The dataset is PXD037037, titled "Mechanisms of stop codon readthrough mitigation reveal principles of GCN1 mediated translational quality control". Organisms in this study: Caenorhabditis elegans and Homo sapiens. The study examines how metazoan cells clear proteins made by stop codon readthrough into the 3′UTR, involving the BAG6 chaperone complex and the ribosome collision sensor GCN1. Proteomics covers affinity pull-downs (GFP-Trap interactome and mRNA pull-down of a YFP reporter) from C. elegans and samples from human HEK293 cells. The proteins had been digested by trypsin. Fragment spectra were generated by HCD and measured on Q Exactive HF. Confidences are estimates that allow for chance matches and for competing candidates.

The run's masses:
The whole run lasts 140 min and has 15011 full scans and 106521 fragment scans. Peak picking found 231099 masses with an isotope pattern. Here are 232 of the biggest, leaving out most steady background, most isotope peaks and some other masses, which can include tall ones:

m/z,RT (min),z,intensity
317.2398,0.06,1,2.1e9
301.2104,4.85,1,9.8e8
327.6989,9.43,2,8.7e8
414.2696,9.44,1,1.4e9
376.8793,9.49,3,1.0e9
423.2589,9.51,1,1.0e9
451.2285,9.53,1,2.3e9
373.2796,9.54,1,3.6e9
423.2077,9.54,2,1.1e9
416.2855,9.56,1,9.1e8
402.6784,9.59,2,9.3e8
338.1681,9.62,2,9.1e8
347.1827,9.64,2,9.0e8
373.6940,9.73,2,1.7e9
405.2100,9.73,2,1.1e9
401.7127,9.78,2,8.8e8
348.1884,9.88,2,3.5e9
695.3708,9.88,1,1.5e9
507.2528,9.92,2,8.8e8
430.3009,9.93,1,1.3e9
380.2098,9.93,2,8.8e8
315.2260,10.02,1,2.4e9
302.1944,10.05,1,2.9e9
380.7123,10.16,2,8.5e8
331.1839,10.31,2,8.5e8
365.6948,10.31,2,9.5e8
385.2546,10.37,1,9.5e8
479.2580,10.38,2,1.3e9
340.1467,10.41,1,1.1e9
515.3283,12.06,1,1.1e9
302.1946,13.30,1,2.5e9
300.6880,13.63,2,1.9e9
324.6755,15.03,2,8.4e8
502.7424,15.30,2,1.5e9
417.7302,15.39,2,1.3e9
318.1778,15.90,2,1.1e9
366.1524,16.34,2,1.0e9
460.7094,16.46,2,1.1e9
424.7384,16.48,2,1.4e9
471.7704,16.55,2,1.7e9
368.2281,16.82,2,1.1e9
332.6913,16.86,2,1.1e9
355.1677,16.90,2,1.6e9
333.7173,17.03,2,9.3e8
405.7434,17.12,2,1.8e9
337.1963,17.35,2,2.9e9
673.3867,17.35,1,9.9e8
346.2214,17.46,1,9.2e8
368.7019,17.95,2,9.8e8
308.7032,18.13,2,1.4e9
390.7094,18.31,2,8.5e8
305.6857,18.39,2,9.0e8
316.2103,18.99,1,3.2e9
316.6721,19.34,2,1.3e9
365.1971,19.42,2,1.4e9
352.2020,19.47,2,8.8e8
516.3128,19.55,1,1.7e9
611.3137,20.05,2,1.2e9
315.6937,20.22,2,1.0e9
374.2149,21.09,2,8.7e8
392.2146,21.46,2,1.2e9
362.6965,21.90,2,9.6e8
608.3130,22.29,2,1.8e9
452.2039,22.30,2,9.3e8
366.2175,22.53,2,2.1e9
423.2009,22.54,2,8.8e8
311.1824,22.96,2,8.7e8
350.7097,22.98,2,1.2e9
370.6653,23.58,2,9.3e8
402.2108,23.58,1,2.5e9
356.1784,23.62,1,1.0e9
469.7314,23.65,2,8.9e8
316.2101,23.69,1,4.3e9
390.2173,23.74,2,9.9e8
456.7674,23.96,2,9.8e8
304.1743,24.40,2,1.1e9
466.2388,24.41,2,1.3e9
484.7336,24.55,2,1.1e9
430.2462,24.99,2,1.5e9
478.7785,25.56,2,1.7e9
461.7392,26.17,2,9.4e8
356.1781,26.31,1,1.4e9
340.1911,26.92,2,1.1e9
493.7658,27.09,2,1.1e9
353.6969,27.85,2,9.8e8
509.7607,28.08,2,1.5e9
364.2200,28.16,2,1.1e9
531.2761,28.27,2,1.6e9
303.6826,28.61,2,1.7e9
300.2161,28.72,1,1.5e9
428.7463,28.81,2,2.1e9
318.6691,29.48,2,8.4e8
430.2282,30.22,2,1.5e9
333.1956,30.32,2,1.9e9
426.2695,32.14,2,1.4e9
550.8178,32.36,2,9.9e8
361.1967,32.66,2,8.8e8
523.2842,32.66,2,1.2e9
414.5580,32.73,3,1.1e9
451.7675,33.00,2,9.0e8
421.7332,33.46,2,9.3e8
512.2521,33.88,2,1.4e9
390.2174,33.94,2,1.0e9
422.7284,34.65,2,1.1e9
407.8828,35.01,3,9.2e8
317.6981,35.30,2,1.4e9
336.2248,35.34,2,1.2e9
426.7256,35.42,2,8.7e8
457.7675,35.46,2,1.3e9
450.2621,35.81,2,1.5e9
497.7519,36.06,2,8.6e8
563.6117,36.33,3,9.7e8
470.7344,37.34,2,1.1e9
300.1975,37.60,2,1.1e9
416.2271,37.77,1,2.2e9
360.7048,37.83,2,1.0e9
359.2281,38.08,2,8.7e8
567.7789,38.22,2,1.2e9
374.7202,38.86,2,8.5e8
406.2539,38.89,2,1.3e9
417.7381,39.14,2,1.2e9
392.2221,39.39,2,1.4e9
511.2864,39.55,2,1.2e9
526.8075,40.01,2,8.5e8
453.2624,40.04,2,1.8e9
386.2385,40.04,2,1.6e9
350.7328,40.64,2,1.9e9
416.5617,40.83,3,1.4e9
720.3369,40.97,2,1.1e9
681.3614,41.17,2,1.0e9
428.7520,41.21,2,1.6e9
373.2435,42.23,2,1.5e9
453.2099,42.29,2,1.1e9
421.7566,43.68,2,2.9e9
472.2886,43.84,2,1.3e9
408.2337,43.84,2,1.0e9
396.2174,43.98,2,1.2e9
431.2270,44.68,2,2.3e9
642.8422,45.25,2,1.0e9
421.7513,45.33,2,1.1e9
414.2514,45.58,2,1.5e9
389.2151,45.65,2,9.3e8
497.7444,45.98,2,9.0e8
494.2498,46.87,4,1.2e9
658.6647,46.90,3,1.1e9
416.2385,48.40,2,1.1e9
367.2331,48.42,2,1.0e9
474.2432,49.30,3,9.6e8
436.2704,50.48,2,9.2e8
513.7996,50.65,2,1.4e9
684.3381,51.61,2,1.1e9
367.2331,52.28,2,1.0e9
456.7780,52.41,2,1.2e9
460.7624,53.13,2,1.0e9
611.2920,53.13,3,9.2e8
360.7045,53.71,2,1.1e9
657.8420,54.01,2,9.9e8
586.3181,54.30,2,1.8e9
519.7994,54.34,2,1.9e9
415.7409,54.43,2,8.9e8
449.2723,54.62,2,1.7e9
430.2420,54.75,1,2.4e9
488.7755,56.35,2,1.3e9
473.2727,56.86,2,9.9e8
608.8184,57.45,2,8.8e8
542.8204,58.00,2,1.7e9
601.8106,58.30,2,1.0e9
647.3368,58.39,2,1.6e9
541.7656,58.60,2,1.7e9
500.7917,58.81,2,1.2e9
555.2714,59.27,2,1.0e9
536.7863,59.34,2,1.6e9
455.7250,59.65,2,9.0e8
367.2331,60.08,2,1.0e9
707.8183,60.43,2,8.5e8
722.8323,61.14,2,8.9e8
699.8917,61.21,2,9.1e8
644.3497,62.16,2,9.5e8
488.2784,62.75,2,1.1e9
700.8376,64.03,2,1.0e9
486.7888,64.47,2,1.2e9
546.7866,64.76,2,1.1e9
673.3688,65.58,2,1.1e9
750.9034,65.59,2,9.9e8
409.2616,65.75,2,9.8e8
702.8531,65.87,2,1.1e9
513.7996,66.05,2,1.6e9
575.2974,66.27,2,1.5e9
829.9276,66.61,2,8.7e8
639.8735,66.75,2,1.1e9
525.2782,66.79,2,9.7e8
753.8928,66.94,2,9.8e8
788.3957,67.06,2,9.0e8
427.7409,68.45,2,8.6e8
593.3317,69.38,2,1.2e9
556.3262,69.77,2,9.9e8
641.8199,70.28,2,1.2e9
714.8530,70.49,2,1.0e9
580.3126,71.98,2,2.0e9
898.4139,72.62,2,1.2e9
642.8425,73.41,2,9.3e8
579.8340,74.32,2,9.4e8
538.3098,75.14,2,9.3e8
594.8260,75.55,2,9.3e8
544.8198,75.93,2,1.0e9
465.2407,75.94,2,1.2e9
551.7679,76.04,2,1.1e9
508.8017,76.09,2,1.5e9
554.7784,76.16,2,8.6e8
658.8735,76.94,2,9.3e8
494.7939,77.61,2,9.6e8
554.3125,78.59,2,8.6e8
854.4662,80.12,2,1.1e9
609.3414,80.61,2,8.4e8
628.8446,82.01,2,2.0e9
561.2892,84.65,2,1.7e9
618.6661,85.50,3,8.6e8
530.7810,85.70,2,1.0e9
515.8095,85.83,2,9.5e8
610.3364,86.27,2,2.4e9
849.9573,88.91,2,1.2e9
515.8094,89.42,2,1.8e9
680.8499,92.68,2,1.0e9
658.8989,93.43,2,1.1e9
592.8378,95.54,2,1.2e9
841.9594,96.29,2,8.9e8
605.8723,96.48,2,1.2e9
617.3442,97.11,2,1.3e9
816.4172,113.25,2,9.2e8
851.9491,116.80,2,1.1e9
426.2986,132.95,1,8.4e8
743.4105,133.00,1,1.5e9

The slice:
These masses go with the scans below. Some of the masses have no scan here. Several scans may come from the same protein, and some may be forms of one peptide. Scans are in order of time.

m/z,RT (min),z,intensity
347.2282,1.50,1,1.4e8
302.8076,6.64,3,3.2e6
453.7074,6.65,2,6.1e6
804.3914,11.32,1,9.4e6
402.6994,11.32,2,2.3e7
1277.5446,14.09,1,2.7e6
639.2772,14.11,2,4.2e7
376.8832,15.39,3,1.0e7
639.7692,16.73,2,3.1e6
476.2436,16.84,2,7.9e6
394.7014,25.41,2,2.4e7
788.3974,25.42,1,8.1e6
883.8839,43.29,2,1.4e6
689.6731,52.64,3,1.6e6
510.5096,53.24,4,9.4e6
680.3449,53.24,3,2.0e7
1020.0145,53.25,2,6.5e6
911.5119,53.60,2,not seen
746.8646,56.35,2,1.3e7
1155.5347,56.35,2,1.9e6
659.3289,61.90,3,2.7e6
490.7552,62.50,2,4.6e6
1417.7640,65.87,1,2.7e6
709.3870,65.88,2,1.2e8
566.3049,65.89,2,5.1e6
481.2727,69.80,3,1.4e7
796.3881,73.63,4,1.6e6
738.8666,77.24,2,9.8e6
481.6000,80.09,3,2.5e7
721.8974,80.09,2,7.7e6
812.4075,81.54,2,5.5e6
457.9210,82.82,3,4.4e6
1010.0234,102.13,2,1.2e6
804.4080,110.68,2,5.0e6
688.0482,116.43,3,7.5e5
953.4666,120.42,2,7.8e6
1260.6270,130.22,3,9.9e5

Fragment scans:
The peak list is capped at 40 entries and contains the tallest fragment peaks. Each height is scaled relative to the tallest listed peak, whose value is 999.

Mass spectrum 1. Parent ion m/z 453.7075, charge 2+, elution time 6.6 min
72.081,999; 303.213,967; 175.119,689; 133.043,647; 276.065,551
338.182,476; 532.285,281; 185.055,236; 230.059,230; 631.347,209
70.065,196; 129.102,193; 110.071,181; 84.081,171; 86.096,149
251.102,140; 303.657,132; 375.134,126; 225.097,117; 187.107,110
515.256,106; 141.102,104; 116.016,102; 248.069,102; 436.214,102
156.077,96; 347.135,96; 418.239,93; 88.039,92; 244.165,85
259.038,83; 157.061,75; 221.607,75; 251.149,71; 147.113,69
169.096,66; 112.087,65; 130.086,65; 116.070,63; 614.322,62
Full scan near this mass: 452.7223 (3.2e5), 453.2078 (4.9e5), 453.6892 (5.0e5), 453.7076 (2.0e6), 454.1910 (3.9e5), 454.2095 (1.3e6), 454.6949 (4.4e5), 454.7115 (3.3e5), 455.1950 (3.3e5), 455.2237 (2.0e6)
Labelled peaks:
y1	175.119
y2	303.213
y3	418.239
y4	532.285
y5	631.347
b2	276.065
b3	375.134
y4-NH3	515.256
y5-NH3	614.322
a1	133.043
a2	248.069
a3	347.135
V immonium	72.081
K-NH3 immonium	84.081
D immonium	88.039
R-NH3 immonium	112.087
Top hit: C[+57.0215]DVNDKR
Certainty: 0.99
Protein: Ras-related protein Rab-8A (RAB8A, P61006, Homo sapiens)

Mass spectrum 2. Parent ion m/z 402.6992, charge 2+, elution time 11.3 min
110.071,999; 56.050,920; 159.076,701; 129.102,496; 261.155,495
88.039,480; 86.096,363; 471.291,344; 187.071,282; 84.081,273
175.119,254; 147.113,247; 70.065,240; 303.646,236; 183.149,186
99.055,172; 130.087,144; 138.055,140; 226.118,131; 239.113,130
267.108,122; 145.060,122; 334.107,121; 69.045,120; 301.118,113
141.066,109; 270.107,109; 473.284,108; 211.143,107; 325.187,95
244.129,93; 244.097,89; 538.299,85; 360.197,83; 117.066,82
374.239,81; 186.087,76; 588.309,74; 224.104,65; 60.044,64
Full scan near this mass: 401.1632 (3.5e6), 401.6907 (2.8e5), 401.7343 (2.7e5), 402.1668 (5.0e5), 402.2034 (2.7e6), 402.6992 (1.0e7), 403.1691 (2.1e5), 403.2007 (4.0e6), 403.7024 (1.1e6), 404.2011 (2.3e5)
Labelled peaks:
y1	147.113
y2	261.155
y3	374.239
y4	471.291
b2	187.071
b3	334.107
y1-H2O	129.102
y1-NH3	130.087
y2-NH3	244.129
b3-CH4SO	270.107
a1	88.039
a2	159.076
int PIN	325.187
P immonium	70.065
K-NH3 immonium	84.081
L/I immonium	86.096
Top hit: DAM[+15.9949]PINK
Certainty: 0.99
Protein: ATP-dependent zinc metalloprotease YME1L1 (YME1L1, Q96TA2, Homo sapiens)

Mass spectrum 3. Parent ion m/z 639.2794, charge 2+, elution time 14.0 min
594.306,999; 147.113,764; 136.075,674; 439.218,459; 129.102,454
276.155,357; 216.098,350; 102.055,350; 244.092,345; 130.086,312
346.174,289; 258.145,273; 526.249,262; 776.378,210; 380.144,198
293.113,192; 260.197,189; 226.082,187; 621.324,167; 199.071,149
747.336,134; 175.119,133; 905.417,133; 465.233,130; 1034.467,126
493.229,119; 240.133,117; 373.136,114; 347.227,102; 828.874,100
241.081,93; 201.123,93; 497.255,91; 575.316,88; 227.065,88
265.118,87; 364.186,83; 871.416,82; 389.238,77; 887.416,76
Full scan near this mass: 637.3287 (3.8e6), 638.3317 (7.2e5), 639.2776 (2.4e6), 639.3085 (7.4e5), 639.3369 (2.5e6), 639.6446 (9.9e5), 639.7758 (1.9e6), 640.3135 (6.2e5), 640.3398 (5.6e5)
Labelled peaks:
y1	147.113
y2	260.197
y3	389.238
y7	776.378
y8	905.417
y9	1034.467
b2	244.092
b3	373.136
y1-H2O	129.102
y1-NH3	130.086
y8-H2O	887.416
b2-H2O	226.082
b2-NH3	227.065
a2	216.098
E immonium	102.055
Top hit: NEEEGNSEEIK
Certainty: 0.99
Protein: CAAX prenyl protease 1 homolog (ZMPSTE24, O75844, Homo sapiens)

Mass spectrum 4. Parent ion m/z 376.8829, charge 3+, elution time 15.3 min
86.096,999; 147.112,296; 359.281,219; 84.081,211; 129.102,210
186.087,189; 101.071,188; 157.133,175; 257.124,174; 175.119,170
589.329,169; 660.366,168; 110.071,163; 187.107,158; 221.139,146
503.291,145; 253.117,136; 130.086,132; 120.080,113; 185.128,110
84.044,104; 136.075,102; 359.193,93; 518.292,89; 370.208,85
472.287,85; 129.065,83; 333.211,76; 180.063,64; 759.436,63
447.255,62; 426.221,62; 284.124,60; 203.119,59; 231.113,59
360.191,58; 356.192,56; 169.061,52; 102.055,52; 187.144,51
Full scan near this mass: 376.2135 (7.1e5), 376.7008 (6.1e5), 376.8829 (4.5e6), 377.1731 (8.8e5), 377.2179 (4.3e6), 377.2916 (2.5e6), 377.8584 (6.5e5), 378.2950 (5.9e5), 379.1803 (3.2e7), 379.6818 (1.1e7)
Labelled peaks:
y1	147.112
y2	333.211
y3	447.255
y4	518.292
y5	589.329
y6	660.366
y7	759.436
b2	185.128
b4	370.208
y1-H2O	129.102
y1-NH3	130.086
a2	157.133
int AG	129.065
int GQ	186.087
int AGQ	257.124
int AGQV	356.192
Q-NH3 immonium	84.044
K-NH3 immonium	84.081
L/I immonium	86.096
Q immonium	101.071
Top hit: IAGQVAAANK[+58.0055]K
Certainty: 0.75
Other candidates: something else (prob. 0.25)
Protein: Small ribosomal subunit protein eS19 (RPS19, P39019, Homo sapiens), if the peptide is right

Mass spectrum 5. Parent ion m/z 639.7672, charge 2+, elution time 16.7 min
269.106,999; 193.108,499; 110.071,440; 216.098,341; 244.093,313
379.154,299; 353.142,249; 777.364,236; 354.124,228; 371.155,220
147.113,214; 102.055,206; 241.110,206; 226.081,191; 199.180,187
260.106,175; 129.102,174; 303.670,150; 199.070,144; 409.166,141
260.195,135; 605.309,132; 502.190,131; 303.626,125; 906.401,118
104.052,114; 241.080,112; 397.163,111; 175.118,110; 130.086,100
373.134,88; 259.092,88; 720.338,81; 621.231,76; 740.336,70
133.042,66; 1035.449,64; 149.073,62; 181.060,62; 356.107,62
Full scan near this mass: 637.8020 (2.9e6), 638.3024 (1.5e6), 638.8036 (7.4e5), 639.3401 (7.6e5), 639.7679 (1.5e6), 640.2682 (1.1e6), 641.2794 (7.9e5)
Against scan 3, this peptide measures about 0.98 Da heavier. Shared peaks include scan 3's b2, b3, y1 and y2. Moved by the same mass: that scan's y7 to 777.364, y8 to 906.401, y9 to 1035.449.
Labelled peaks:
y1	147.113
y2	260.195
y5	605.309
y6	720.338
y7	777.364
y8	906.401
y9	1035.449
b2	244.093
b3	373.134
y1-H2O	129.102
y1-NH3	130.086
b2-H2O	226.081
b3-NH3	356.107
a2	216.098
E immonium	102.055
Top hit: NEEEGN[+0.9840]SEEIK
Certainty: 0.98
Protein: CAAX prenyl protease 1 homolog (ZMPSTE24, O75844, Homo sapiens)

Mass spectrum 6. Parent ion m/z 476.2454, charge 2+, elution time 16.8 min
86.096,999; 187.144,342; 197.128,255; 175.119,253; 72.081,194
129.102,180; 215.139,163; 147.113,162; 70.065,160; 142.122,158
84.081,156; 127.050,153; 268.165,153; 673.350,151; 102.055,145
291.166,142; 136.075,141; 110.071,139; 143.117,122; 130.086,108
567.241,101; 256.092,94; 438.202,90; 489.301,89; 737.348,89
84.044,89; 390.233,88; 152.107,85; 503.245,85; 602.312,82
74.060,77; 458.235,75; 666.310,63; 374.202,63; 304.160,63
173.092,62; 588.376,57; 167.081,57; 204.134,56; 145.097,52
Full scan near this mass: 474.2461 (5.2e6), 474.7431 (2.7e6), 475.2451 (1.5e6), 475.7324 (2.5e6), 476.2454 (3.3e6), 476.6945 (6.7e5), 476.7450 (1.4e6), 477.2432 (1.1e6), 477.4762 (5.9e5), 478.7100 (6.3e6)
Labelled peaks:
y1	147.113
y4	438.202
y5	567.241
y6	666.310
y7	737.348
b2	215.139
y1-H2O	129.102
y1-NH3	130.086
y4-CH4SO	374.202
y5-CH4SO	503.245
y6-CH4SO	602.312
y7-CH4SO	673.350
b2-H2O	197.128
b3-H2O	268.165
a2	187.144
int TA-CO	145.097
int TA	173.092
V immonium	72.081
T immonium	74.060
E-H2O immonium	84.044
K-NH3 immonium	84.081
L/I immonium	86.096
E immonium	102.055
Top hit: LTAVEGSM[+15.9949]K
Certainty: 0.99
Protein: Enhancer of mRNA-decapping protein 4 (EDC4, Q6P2E9, Homo sapiens)

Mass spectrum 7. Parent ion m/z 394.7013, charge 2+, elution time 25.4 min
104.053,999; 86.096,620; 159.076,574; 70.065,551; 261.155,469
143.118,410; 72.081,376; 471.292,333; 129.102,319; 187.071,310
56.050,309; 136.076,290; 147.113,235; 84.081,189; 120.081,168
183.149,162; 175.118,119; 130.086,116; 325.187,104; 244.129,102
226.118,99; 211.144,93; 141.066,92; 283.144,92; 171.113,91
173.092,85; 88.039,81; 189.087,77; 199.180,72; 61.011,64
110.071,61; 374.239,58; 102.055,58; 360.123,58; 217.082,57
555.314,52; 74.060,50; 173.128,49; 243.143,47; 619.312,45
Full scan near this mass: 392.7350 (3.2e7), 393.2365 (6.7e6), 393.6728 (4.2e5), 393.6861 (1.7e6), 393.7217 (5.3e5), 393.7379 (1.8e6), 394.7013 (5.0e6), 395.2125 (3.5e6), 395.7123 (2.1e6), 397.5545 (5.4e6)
Relative to scan 2, the neutral mass is about 16.00 Da lighter. The peaks in common include scan 2's b2, y1, y2, y3 and y4.
Labelled peaks:
y1	147.113
y2	261.155
y3	374.239
y4	471.292
b2	187.071
y1-H2O	129.102
y1-NH3	130.086
y2-H2O	243.143
y2-NH3	244.129
a1	88.039
a2	159.076
int PI-CO	183.149
int PI	211.144
int PIN	325.187
P immonium	70.065
K-NH3 immonium	84.081
L/I immonium	86.096
M immonium	104.053
Top hit: DAMPINK
Certainty: 0.99
Protein: ATP-dependent zinc metalloprotease YME1L1 (YME1L1, Q96TA2, Homo sapiens)

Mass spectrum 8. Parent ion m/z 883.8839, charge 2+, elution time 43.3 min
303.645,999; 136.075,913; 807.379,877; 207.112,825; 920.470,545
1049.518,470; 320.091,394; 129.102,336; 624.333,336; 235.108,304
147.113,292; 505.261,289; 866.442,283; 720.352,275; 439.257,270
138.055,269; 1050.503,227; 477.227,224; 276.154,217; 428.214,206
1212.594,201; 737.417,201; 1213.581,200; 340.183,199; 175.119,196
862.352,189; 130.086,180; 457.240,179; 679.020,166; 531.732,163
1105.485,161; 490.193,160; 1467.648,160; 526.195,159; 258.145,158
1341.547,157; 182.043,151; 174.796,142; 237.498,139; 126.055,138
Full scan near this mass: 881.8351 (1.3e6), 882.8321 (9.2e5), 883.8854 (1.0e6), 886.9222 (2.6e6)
Labelled peaks:
y1	147.113
y2	276.154
y4	505.261
y6	720.352
y7	807.379
y8	920.470
y9	1049.518
b2	235.108
y1-H2O	129.102
y1-NH3	130.086
y2-H2O	258.145
b5-CH4SO	490.193
a2	207.112
int GDM[+15.9949]	320.091
Y immonium	136.075
Top hit: AYGDM[+15.9949]YELSTNTQEK with an M+1 precursor
Certainty: 0.99
Protein: Regulator of microtubule dynamics protein 2 (RMDN2, Q96LZ7, Homo sapiens)

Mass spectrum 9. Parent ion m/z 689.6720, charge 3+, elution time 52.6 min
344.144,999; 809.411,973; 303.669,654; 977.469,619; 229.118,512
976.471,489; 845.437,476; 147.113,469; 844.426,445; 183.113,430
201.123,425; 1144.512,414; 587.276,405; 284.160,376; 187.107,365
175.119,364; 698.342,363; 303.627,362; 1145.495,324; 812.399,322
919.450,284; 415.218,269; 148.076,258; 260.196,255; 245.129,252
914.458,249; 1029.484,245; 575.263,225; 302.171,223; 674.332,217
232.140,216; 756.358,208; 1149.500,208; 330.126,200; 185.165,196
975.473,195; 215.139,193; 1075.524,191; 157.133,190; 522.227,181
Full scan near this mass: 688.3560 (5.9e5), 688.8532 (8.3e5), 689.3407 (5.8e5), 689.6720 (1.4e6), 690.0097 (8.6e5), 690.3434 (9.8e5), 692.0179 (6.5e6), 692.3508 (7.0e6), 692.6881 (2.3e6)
Labelled peaks:
y1	147.113
y2	260.196
y7	809.411
y12++	698.342
y14++	812.399
y16++	919.450
b2	229.118
b3	344.144
b8	914.458
a2	201.123
int DDV	330.126
int VIDS	415.218
Top hit: IDDVIDSRVEDPEEGHLK with an M+1 precursor
Certainty: 0.90
Protein: Polypeptide N-acetylgalactosaminyltransferase 11 (GALNT11, Q8NCW6, Homo sapiens)

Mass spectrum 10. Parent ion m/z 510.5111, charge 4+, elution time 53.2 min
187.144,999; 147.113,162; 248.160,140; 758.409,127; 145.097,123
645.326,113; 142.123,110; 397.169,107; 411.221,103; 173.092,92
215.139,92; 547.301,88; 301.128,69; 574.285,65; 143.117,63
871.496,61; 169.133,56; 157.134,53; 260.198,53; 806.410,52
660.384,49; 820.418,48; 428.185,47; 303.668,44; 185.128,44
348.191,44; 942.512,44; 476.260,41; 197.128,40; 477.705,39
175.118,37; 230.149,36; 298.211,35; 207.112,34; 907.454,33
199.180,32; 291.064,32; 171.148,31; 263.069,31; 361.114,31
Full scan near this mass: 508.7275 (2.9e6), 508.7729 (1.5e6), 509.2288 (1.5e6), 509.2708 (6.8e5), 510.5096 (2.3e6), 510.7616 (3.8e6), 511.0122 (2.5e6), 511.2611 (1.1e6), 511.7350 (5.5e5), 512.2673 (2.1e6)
Labelled peaks:
y1	147.113
y2	248.160
y3	411.221
y4	574.285
y5	645.326
y6	758.409
y7	871.496
y8	942.512
b2	215.139
y2-H2O	230.149
b2-H2O	197.128
a2	187.144
int TA-CO	145.097
int AI-CO	157.134
int TA	173.092
int AI	185.128
int AII	298.211
int YH	301.128
int IAY	348.191
Top hit: TITAYHESGHAIIAYYTK
Certainty: 0.99
Protein: ATP-dependent zinc metalloprotease YME1L1 (YME1L1, Q96TA2, Homo sapiens)

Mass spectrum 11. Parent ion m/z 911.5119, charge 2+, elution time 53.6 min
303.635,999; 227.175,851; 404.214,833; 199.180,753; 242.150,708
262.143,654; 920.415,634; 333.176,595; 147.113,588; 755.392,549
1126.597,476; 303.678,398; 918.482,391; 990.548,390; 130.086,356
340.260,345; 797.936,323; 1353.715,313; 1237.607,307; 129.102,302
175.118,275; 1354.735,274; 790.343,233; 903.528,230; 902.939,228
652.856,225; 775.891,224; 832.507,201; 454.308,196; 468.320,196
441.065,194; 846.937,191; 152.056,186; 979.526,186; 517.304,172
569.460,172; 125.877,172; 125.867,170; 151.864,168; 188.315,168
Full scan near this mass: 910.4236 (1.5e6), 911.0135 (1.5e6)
Labelled peaks:
y1	147.113
y2	262.143
y12	1353.715
y14++	797.936
b2	227.175
b3	340.260
b4	468.320
y1-H2O	129.102
y1-NH3	130.086
a2	199.180
int AGI	242.150
Top hit: LIIQAGIKEVIFM[+15.9949]SDK with an M+1 precursor
Certainty: 0.65
Other candidates: something else (prob. 0.35)
Protein: Deoxycytidylate deaminase (DCTD, P32321, Homo sapiens), if the peptide is right

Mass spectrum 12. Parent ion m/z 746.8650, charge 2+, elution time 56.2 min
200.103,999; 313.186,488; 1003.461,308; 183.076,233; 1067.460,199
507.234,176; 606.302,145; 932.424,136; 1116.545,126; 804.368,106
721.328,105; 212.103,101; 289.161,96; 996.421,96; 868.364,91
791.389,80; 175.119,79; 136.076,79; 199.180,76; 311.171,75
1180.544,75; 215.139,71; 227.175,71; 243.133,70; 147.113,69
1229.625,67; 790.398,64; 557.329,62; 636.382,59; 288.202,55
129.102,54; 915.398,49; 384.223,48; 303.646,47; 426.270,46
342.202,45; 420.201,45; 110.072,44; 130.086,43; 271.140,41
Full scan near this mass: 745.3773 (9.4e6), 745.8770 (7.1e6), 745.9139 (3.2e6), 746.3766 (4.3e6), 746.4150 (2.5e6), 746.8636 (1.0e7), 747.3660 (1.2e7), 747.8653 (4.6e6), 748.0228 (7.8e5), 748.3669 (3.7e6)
Labelled peaks:
y1	175.119
y3	289.161
y4	420.201
y5	507.234
y6	606.302
y7	721.328
y8	868.364
y9	996.421
y10	1067.460
y11	1180.544
b2	200.103
b3	313.186
b4	426.270
y8-CH4SO	804.368
y9-CH4SO	932.424
y10-CH4SO	1003.461
y11-CH4SO	1116.545
y12-CH4SO	1229.625
b2-NH3	183.076
int LL-CO	199.180
int LL	227.175
Top hit: AQLLAQM[+15.9949]DVSMGGR
Certainty: 0.99
Protein: ATP-dependent zinc metalloprotease YME1L1 (YME1L1, Q96TA2, Homo sapiens)

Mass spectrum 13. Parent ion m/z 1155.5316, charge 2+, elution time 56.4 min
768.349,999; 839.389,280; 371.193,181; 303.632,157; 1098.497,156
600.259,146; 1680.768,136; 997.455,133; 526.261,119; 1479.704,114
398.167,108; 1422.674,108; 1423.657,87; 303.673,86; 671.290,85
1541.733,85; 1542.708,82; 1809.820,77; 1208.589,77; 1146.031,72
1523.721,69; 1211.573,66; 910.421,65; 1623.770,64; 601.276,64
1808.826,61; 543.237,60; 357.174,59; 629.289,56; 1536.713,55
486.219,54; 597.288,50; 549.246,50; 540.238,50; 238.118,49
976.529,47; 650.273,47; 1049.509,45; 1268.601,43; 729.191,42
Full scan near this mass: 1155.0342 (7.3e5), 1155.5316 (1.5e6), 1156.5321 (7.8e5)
Labelled peaks:
y12	1422.674
y13	1479.704
y15	1623.770
y19++	1098.497
b4	549.246
parent-H2O++	1146.031
Top hit: LM[+15.9949]KC[+57.0215]HGSGGSQQWTFGKNNR with an M+1 precursor
Certainty: 0.85
Other candidates: something else (prob. 0.15)
Protein: Polypeptide N-acetylgalactosaminyltransferase 11 (GALNT11, Q8NCW6, Homo sapiens)

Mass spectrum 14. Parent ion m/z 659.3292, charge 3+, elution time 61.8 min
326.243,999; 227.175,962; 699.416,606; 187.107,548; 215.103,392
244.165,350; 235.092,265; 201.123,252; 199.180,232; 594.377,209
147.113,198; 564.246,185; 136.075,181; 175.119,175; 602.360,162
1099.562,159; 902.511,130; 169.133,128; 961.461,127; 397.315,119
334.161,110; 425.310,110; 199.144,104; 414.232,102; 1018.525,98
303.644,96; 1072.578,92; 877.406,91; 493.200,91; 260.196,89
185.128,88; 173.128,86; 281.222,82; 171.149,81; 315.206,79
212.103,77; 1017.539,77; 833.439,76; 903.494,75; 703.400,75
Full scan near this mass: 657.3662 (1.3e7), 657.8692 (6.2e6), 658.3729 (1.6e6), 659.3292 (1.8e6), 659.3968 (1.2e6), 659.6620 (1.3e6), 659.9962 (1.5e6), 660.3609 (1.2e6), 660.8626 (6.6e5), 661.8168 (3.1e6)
Labelled peaks:
y1	175.119
y5	602.360
y6	699.416
b2	215.103
b8	877.406
a2	187.107
Top hit: DVVPEHEAPSSEPSLNLR
Certainty: 0.90
Protein: a variant or close relative of ATP-dependent zinc metalloprotease YME1L1 (YME1L1, Q96TA2, Homo sapiens)

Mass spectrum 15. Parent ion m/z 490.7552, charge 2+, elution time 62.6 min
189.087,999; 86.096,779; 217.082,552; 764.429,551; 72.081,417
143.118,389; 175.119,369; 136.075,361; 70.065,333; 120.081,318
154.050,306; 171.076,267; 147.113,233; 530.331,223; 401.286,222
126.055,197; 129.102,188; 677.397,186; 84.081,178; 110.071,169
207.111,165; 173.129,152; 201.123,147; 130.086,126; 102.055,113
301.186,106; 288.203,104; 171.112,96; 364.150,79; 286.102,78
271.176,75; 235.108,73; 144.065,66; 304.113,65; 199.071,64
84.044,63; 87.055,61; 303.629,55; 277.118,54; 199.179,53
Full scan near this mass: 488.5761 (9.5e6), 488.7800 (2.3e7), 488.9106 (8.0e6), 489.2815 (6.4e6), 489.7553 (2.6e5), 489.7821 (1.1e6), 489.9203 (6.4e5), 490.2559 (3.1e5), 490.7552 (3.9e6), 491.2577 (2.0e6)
Labelled peaks:
y1	175.119
y2	288.203
y3	401.286
y4	530.331
y5	677.397
y6	764.429
b2	217.082
b3	304.113
y2-NH3	271.176
b2-H2O	199.071
b3-H2O	286.102
a2	189.087
int SF-CO	207.111
int SF	235.108
int FE	277.118
int ESF	364.150
E-H2O immonium	84.044
L/I immonium	86.096
E immonium	102.055
F immonium	120.081
Top hit: SESFELLR
Certainty: 0.99
Protein: Regulator of microtubule dynamics protein 2 (RMDN2, Q96LZ7, Homo sapiens)

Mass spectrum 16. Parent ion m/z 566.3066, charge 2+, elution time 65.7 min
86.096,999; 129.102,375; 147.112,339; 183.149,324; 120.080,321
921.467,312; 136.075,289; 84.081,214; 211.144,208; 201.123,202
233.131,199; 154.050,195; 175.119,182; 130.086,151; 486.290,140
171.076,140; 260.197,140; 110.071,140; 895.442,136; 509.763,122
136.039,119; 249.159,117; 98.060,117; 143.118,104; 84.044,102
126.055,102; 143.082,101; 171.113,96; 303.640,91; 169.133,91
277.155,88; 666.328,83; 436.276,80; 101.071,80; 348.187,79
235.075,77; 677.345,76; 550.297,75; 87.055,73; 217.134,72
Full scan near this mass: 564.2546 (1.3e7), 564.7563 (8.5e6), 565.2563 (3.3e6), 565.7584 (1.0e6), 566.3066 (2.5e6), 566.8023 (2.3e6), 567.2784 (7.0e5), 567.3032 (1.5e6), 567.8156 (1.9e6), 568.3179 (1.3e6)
Labelled peaks:
y1	147.112
y3	348.187
y6	677.345
y8	921.467
y9++	509.763
b2	211.144
y1-H2O	129.102
y1-NH3	130.086
a2	183.149
int SL	201.123
E-H2O immonium	84.044
K-NH3 immonium	84.081
L/I immonium	86.096
N immonium	87.055
F immonium	120.080
Top hit: IPPFSLESNK
Certainty: 0.99
Protein: Polymerase delta-interacting protein 2 (POLDIP2, Q9Y2S7, Homo sapiens)

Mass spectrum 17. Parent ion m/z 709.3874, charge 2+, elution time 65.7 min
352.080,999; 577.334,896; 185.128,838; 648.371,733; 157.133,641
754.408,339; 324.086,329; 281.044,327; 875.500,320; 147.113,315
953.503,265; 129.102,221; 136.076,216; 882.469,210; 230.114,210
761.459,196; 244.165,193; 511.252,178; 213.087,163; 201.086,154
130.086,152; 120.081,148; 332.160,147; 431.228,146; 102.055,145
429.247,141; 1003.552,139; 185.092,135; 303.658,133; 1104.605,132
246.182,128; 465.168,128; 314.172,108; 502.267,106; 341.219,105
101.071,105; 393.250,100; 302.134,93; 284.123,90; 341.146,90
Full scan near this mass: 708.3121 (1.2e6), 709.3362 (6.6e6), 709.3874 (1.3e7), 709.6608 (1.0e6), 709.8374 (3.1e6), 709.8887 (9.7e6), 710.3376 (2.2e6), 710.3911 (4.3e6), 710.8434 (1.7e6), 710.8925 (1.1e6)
Labelled peaks:
y1	147.113
y2	246.182
y3	393.250
y5	577.334
y6	648.371
y7	761.459
y8	875.500
y9	1003.552
y10	1104.605
b2	185.128
b3	314.172
y1-H2O	129.102
y1-NH3	130.086
y8-H2O++	429.247
a2	157.133
int PS	185.092
int AE	201.086
int TQ	230.114
int AET-H2O	284.123
int AET	302.134
int PSF	332.160
int PSFV	431.228
Q immonium	101.071
E immonium	102.055
F immonium	120.081
Top hit: LAETQNIAPSFVK
Certainty: 0.99
Protein: ATP-dependent zinc metalloprotease YME1L1 (YME1L1, Q96TA2, Homo sapiens)

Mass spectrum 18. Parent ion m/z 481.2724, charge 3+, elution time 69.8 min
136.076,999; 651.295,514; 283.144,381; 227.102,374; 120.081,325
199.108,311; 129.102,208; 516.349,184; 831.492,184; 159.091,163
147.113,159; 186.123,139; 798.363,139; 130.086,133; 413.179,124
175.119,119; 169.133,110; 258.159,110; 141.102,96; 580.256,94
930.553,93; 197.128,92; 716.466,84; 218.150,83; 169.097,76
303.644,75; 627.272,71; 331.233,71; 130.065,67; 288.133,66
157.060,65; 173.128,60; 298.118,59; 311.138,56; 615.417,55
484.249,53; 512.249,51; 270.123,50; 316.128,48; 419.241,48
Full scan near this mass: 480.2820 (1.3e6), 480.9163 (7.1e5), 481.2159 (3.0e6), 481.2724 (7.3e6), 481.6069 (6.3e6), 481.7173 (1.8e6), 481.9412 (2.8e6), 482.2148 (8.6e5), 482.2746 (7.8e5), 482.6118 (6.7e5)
Labelled peaks:
y1	147.113
y2	218.150
y3	331.233
y4	516.349
y5	615.417
y6	716.466
y7	831.492
y8	930.553
b2	197.128
b4	512.249
y1-H2O	129.102
y1-NH3	130.086
a2	169.133
int PEW	413.179
int PEWVD	627.272
W immonium	159.091
Top hit: VPEWVDTVK[+57.0215]LAK
Certainty: 0.90
Protein: Small ribosomal subunit protein eS19 (RPS19, P39019, Homo sapiens)

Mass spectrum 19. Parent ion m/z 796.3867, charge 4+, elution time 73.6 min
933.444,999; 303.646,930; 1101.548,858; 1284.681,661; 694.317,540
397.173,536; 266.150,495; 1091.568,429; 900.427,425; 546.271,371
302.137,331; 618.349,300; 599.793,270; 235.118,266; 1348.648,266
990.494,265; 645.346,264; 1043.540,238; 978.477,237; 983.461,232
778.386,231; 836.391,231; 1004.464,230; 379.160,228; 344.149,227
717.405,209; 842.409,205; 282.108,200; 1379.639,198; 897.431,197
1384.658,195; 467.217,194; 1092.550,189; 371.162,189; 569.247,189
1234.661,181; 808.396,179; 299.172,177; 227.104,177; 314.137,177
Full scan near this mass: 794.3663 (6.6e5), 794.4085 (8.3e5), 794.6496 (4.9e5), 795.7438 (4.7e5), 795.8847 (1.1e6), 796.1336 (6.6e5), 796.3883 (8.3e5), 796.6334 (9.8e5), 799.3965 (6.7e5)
Labelled peaks:
y3	302.137
y7	694.317
y9	836.391
y10	933.444
y10++	467.217
y11	1004.464
y12	1101.548
y13++	599.793
b3	314.137
b15++	842.409
b4-H2O	397.173
b18-NH3++	983.461
int PPA	266.150
Top hit: DPTTPTVHLHDVQLEDPSPPAPAAPHTGPEG with an M+2 precursor
Certainty: 0.70
Other candidates: DPTTPTVHLHDVQ[+0.9840]LEDPSPPAPAAPHTGPEG with an M+1 precursor (prob. 0.20)
Deamidation and a 13C precursor both add about 1 Da.
Protein: Zinc finger protein 142 (ZNF142, P52746, Homo sapiens)

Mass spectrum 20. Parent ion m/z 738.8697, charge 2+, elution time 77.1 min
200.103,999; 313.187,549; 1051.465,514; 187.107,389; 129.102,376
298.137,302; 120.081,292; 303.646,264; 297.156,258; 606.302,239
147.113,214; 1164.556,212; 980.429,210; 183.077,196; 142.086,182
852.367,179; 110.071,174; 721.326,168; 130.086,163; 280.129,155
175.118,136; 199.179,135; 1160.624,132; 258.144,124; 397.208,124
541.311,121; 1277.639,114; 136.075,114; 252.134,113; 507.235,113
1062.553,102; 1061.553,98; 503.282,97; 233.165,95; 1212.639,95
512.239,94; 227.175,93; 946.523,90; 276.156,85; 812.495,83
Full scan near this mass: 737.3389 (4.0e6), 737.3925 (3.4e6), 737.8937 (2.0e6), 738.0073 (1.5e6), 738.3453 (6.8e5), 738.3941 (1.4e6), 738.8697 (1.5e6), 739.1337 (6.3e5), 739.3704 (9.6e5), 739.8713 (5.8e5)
Relative to scan 12, this peptide measures about 15.99 Da lighter. The peaks in common include scan 12's b2, b3, y1, y5, y6 and y7. Shifted by that mass: that scan's y8 to 852.367, y9 to 980.429, y10 to 1051.465, y11 to 1164.556.
Labelled peaks:
y1	175.118
y5	507.235
y6	606.302
y7	721.326
y8	852.367
y9	980.429
y10	1051.465
y11	1164.556
y12	1277.639
b2	200.103
b3	313.187
b2-NH3	183.077
int VS	187.107
int LL-CO	199.179
int LL	227.175
Top hit: AQLLAQMDVSMGGR
Certainty: 0.99
Protein: ATP-dependent zinc metalloprotease YME1L1 (YME1L1, Q96TA2, Homo sapiens)

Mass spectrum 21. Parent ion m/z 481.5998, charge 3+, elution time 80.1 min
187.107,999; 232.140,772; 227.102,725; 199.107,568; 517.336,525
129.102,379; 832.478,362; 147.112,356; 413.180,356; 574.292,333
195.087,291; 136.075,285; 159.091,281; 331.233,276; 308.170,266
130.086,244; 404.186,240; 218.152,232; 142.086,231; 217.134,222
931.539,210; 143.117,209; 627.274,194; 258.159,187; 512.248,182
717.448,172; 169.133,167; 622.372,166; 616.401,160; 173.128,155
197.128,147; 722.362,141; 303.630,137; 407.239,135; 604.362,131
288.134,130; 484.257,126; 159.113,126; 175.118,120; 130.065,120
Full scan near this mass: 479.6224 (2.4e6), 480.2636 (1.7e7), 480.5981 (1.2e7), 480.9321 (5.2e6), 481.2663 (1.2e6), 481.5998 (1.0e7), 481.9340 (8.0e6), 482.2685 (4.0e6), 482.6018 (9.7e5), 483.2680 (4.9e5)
Relative to scan 18, the neutral mass is about 0.98 Da heavier. The peaks in common include scan 18's b2, b4, y1, y2 and y3. Shifted by that mass: that scan's y4 to 517.336, y5 to 616.401, y6 to 717.448, y7 to 832.478, y8 to 931.539.
Labelled peaks:
y1	147.112
y2	218.152
y3	331.233
y4	517.336
y5	616.401
y6	717.448
y7	832.478
y8	931.539
b2	197.128
b4	512.248
y1-H2O	129.102
y1-NH3	130.086
a2	169.133
a4	484.257
int PEW	413.180
int PEWVD	627.274
W immonium	159.091
Top hit: VPEWVDTVK[+58.0055]LAK
Certainty: 0.75
Other candidates: something else (prob. 0.25)
Protein: Small ribosomal subunit protein eS19 (RPS19, P39019, Homo sapiens), if the peptide is right

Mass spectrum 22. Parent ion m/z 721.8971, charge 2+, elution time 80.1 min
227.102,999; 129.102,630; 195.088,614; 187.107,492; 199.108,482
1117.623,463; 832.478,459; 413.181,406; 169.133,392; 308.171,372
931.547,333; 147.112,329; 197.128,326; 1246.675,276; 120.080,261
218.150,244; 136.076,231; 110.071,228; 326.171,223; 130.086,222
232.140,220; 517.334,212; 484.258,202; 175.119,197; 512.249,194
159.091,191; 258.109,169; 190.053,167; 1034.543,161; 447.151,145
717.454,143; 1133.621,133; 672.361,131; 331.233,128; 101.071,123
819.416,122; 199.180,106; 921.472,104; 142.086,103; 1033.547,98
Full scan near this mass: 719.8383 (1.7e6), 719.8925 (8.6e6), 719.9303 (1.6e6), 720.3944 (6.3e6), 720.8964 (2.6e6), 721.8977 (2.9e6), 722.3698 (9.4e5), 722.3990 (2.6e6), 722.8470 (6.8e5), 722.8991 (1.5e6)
Relative to scan 18, the neutral mass is about 0.98 Da heavier. Shared peaks include that scan's b2, b4, y1, y2 and y3. Shifted by that mass: scan 18's y4 to 517.334, y6 to 717.454, y7 to 832.478, y8 to 931.547.
Labelled peaks:
y1	147.112
y2	218.150
y3	331.233
y4	517.334
y6	717.454
y7	832.478
y8	931.547
y9	1117.623
y10	1246.675
y11++	672.361
b2	197.128
b3	326.171
b4	512.249
y1-H2O	129.102
y1-NH3	130.086
a2	169.133
a4	484.258
int PEW	413.181
W immonium	159.091
Top hit: VPEWVDTVK[+58.0055]LAK
Certainty: 0.75
Other candidates: something else (prob. 0.25)
Protein: Small ribosomal subunit protein eS19 (RPS19, P39019, Homo sapiens), if the peptide is right

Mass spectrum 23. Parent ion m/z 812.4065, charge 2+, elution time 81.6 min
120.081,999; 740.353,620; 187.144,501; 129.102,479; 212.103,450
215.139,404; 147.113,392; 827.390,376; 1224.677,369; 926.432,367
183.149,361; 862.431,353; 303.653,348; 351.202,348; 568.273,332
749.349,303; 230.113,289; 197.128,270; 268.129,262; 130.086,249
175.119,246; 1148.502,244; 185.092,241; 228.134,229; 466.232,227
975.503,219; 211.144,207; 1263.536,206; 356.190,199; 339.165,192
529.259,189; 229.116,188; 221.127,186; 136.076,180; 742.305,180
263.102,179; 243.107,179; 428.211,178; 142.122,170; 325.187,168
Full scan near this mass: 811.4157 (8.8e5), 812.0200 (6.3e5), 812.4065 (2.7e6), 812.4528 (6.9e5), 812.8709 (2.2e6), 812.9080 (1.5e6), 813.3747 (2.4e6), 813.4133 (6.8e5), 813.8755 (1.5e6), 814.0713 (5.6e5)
Labelled peaks:
y1	147.113
y3	351.202
y4	466.232
y6	742.305
y8	926.432
b2	230.113
y1-H2O	129.102
y1-NH3	130.086
y7-CH4SO	749.349
y8-CH4SO	862.431
b2-H2O	212.103
b3-H2O	325.187
b5-NH3	568.273
int INQ	356.190
F immonium	120.081
Top hit: QTINQLLAEM[+15.9949]DGFK
Certainty: 0.90
Protein: ATP-dependent zinc metalloprotease YME1L1 (YME1L1, Q96TA2, Homo sapiens)

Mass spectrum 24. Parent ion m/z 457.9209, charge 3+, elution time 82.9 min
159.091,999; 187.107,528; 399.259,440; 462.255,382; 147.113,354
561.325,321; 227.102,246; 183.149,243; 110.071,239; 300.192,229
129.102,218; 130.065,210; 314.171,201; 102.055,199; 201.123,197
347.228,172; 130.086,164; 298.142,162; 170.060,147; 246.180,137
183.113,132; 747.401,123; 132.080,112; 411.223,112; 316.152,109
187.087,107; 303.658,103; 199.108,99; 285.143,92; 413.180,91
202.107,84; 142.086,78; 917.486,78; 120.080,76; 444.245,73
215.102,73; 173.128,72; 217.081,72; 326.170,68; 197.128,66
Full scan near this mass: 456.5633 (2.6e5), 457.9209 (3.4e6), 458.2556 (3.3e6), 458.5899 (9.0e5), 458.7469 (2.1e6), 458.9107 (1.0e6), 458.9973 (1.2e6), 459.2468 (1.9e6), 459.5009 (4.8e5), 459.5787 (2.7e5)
Labelled peaks:
y1	147.113
y2	246.180
y3	347.228
y4	462.255
y5	561.325
y6	747.401
b2	300.192
b3	399.259
y1-H2O	129.102
y1-NH3	130.086
y4-H2O	444.245
b2-NH3++	142.086
int TV-CO	173.128
int TV-H2O	183.113
int VD-CO	187.107
int VP	197.128
int PE-CO	199.108
int TV	201.123
int VD	215.102
int DT	217.081
int PE	227.102
int VDT-H2O	298.142
int VDT	316.152
int VPE	326.170
int PEW	413.180
E immonium	102.055
W immonium	159.091
Top hit: LK[+58.0055]VPEWVDTVK
Certainty: 0.75
Other candidates: something else (prob. 0.25)
Protein: Small ribosomal subunit protein eS19 (RPS19, P39019, Homo sapiens), if the peptide is right

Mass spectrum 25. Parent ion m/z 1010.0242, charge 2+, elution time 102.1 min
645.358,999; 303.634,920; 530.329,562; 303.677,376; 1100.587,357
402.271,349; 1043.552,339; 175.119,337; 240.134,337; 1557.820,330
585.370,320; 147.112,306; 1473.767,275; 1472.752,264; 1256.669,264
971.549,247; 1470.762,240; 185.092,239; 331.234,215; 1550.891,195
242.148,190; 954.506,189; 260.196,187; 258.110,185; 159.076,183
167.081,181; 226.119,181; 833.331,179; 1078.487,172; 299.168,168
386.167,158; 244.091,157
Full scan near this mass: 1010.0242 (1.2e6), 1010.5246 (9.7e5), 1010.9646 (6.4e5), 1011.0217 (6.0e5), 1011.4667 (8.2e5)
Labelled peaks:
y1	147.112
y2	260.196
y3	331.234
y4	402.271
y5	530.329
y6	645.358
y9	971.549
y10	1100.587
y14	1470.762
y15	1557.820
b2	159.076
y9-NH3	954.506
b3-H2O	240.134
int EN	244.091
int GAE	258.110
int N[+0.9840]QAA	386.167
Top hit: GTVGFSGAELENLVN[+0.9840]QAALK
Certainty: 0.95
Protein: ATP-dependent zinc metalloprotease YME1L1 (YME1L1, Q96TA2, Homo sapiens)

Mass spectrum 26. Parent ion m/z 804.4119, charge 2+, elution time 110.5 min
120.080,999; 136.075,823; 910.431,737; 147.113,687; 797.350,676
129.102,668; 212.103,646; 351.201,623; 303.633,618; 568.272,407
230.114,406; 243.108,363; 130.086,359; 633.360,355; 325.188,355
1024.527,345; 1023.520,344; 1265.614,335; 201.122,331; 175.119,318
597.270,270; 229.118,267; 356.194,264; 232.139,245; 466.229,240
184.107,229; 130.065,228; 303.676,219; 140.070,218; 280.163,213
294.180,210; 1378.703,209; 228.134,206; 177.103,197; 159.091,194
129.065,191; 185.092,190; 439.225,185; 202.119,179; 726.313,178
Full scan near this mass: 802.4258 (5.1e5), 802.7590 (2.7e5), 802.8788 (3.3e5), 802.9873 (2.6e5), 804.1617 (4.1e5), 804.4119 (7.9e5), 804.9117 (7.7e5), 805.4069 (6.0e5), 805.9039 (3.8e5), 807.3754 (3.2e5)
Compared with scan 23, this peptide measures about 15.99 Da lighter. Recurring here: that scan's b2, y1, y3 and y4. Moved by the same mass: that scan's y6 to 726.313, y8 to 910.431.
Labelled peaks:
y1	147.113
y2	294.180
y3	351.201
y4	466.229
y5	597.270
y6	726.313
y7	797.350
y8	910.431
y9	1023.520
y11	1265.614
y12	1378.703
b2	230.114
y1-H2O	129.102
y1-NH3	130.086
b2-H2O	212.103
b3-H2O	325.188
b4-H2O	439.225
b5-NH3	568.272
a2	202.119
int IN	228.134
int NQ	243.108
int INQ	356.194
F immonium	120.080
y9 isotope	1024.527
Top hit: QTINQLLAEMDGFK
Certainty: 0.99
Protein: ATP-dependent zinc metalloprotease YME1L1 (YME1L1, Q96TA2, Homo sapiens)

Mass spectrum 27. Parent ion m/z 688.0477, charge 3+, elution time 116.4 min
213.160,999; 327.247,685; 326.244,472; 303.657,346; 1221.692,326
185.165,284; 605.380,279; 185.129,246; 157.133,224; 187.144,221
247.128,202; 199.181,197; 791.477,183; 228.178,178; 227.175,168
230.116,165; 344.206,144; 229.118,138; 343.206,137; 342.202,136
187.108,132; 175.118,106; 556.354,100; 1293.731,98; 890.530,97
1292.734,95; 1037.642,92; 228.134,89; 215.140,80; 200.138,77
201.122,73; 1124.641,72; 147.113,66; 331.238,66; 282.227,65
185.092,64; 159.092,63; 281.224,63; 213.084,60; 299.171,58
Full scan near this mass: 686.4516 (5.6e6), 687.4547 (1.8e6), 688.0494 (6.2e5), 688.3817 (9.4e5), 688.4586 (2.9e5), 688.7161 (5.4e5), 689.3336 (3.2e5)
Labelled peaks:
y1	175.118
y5	605.380
y6	791.477
y7	890.530
y9	1124.641
y10	1221.692
y11	1292.734
b2	185.129
a2	157.133
int NIA	299.171
y11 isotope	1293.731
Top hit: LAETQNIAPSFVK[+58.0055]GFLLR
Certainty: 0.40
Other candidates: something else (prob. 0.60)
Protein: ATP-dependent zinc metalloprotease YME1L1 (YME1L1, Q96TA2, Homo sapiens), if the peptide is right

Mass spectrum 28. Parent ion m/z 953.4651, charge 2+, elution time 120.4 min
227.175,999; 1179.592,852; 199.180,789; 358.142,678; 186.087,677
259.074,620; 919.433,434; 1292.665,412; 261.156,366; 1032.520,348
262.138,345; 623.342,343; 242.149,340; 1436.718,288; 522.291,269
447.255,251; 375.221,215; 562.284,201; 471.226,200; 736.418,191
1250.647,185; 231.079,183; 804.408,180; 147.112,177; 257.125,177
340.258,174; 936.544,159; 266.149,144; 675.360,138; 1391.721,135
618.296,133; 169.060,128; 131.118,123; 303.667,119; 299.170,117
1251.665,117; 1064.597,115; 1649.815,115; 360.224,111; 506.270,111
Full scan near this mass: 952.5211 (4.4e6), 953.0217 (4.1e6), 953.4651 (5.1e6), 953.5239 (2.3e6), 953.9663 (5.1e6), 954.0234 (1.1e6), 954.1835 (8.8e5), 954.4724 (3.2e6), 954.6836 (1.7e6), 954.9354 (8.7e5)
Labelled peaks: none made
Top hit: no peptide assigned

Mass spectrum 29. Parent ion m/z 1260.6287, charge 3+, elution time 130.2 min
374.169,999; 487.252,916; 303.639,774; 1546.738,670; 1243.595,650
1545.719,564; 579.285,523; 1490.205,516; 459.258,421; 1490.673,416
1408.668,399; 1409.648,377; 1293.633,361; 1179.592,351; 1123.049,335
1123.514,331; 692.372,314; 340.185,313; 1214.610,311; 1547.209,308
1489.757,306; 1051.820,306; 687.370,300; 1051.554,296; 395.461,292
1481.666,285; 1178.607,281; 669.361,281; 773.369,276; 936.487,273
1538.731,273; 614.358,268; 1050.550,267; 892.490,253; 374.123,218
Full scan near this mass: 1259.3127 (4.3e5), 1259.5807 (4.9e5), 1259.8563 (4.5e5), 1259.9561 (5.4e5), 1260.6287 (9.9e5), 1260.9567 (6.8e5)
Labelled peaks:
y4	579.285
y5	692.372
y7	892.490
y9	1050.550
y10	1178.607
y11	1293.633
y12	1408.668
y13	1545.719
y13++	773.369
y19++	1123.049
y20++	1179.592
y26++	1490.205
y27++	1546.738
b3	340.185
b4	487.252
b6	687.370
b22++	1243.595
y26-NH3++	1481.666
b6-H2O	669.361
a4	459.258
int PEF	374.169
y9 isotope	1051.554
Top hit: LPEFLSLGN[+0.9840]TFNSITLQDEIHDDQGTTVIFQER with an M+1 precursor
Certainty: 0.40
Other candidates: LPEFLSLGNTFN[+0.9840]SITLQDEIHDDQGTTVIFQER with an M+1 precursor (prob. 0.30); LPEFLSLGNTFNSITLQDEIHDDQGTTVIFQER with an M+2 precursor (prob. 0.10); LPEFLSLGNTFNSITLQ[+0.9840]DEIHDDQGTTVIFQER with an M+1 precursor (prob. 0.05)
Deamidation and a 13C precursor both add about 1 Da.
Protein: Regulator of microtubule dynamics protein 2 (RMDN2, Q96LZ7, Homo sapiens)

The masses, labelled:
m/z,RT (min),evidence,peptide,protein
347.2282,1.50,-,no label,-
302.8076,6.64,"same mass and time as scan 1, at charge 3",C[+57.0215]DVNDKR,RAB8A
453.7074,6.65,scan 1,C[+57.0215]DVNDKR,RAB8A
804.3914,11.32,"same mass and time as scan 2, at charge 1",DAM[+15.9949]PINK,YME1L1
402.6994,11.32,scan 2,DAM[+15.9949]PINK,YME1L1
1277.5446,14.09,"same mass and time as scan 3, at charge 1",NEEEGNSEEIK,ZMPSTE24
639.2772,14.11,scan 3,NEEEGNSEEIK,ZMPSTE24
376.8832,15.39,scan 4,IAGQVAAANK[+58.0055]K (uncertain),"RPS19, if the peptide is right"
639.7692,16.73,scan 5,NEEEGN[+0.9840]SEEIK,ZMPSTE24
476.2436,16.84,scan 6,LTAVEGSM[+15.9949]K,EDC4
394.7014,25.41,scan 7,DAMPINK,YME1L1
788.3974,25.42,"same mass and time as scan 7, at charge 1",DAMPINK,YME1L1
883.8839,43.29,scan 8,AYGDM[+15.9949]YELSTNTQEK with an M+1 precursor,RMDN2
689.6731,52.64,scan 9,IDDVIDSRVEDPEEGHLK with an M+1 precursor,GALNT11
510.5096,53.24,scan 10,TITAYHESGHAIIAYYTK,YME1L1
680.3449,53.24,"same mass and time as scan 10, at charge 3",TITAYHESGHAIIAYYTK,YME1L1
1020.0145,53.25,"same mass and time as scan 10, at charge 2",TITAYHESGHAIIAYYTK,YME1L1
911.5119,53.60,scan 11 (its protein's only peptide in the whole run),LIIQAGIKEVIFM[+15.9949]SDK with an M+1 precursor (uncertain),"DCTD, if the peptide is right (rests on one peptide)"
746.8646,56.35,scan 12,AQLLAQM[+15.9949]DVSMGGR,YME1L1
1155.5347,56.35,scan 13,LM[+15.9949]KC[+57.0215]HGSGGSQQWTFGKNNR with an M+1 precursor,GALNT11
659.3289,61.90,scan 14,DVVPEHEAPSSEPSLNLR,a variant or close relative of YME1L1
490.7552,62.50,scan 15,SESFELLR,RMDN2
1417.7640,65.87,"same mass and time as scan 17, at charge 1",LAETQNIAPSFVK,YME1L1
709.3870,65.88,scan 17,LAETQNIAPSFVK,YME1L1
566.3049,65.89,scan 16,IPPFSLESNK,POLDIP2
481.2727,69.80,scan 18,VPEWVDTVK[+57.0215]LAK,RPS19
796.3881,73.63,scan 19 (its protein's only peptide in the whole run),DPTTPTVHLHDVQLEDPSPPAPAAPHTGPEG with an M+2 precursor (uncertain),ZNF142 (rests on one peptide)
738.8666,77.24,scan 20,AQLLAQMDVSMGGR,YME1L1
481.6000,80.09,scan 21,VPEWVDTVK[+58.0055]LAK (uncertain),"RPS19, if the peptide is right"
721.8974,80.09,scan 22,VPEWVDTVK[+58.0055]LAK (uncertain),"RPS19, if the peptide is right"
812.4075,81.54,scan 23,QTINQLLAEM[+15.9949]DGFK,YME1L1
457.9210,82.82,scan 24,LK[+58.0055]VPEWVDTVK (uncertain),"RPS19, if the peptide is right"
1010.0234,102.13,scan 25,GTVGFSGAELENLVN[+0.9840]QAALK,YME1L1
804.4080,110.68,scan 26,QTINQLLAEMDGFK,YME1L1
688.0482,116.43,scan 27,LAETQNIAPSFVK[+58.0055]GFLLR (only a guess),"YME1L1, if the peptide is right"
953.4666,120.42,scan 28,no label,-
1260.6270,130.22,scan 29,LPEFLSLGN[+0.9840]TFNSITLQDEIHDDQGTTVIFQER with an M+1 precursor (uncertain),RMDN2

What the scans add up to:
- Scans 2, 7, 10, 12, 14, 17, 20, 23, 25 and 26: 7 peptides of ATP-dependent zinc metalloprotease YME1L1 (YME1L1, Q96TA2, Homo sapiens) or of its close relatives. Scan 27 may belong here too.
- Scans 8, 15 and 29: 3 peptides of Regulator of microtubule dynamics protein 2 (RMDN2, Q96LZ7, Homo sapiens). These scans cover residues 39-71, 197-204 and 223-237 of its 410 residues.
- Scans 9 and 13: 2 peptides of Polypeptide N-acetylgalactosaminyltransferase 11 (GALNT11, Q8NCW6, Homo sapiens). These scans cover residues 76-93 and 550-569 of its 608 residues.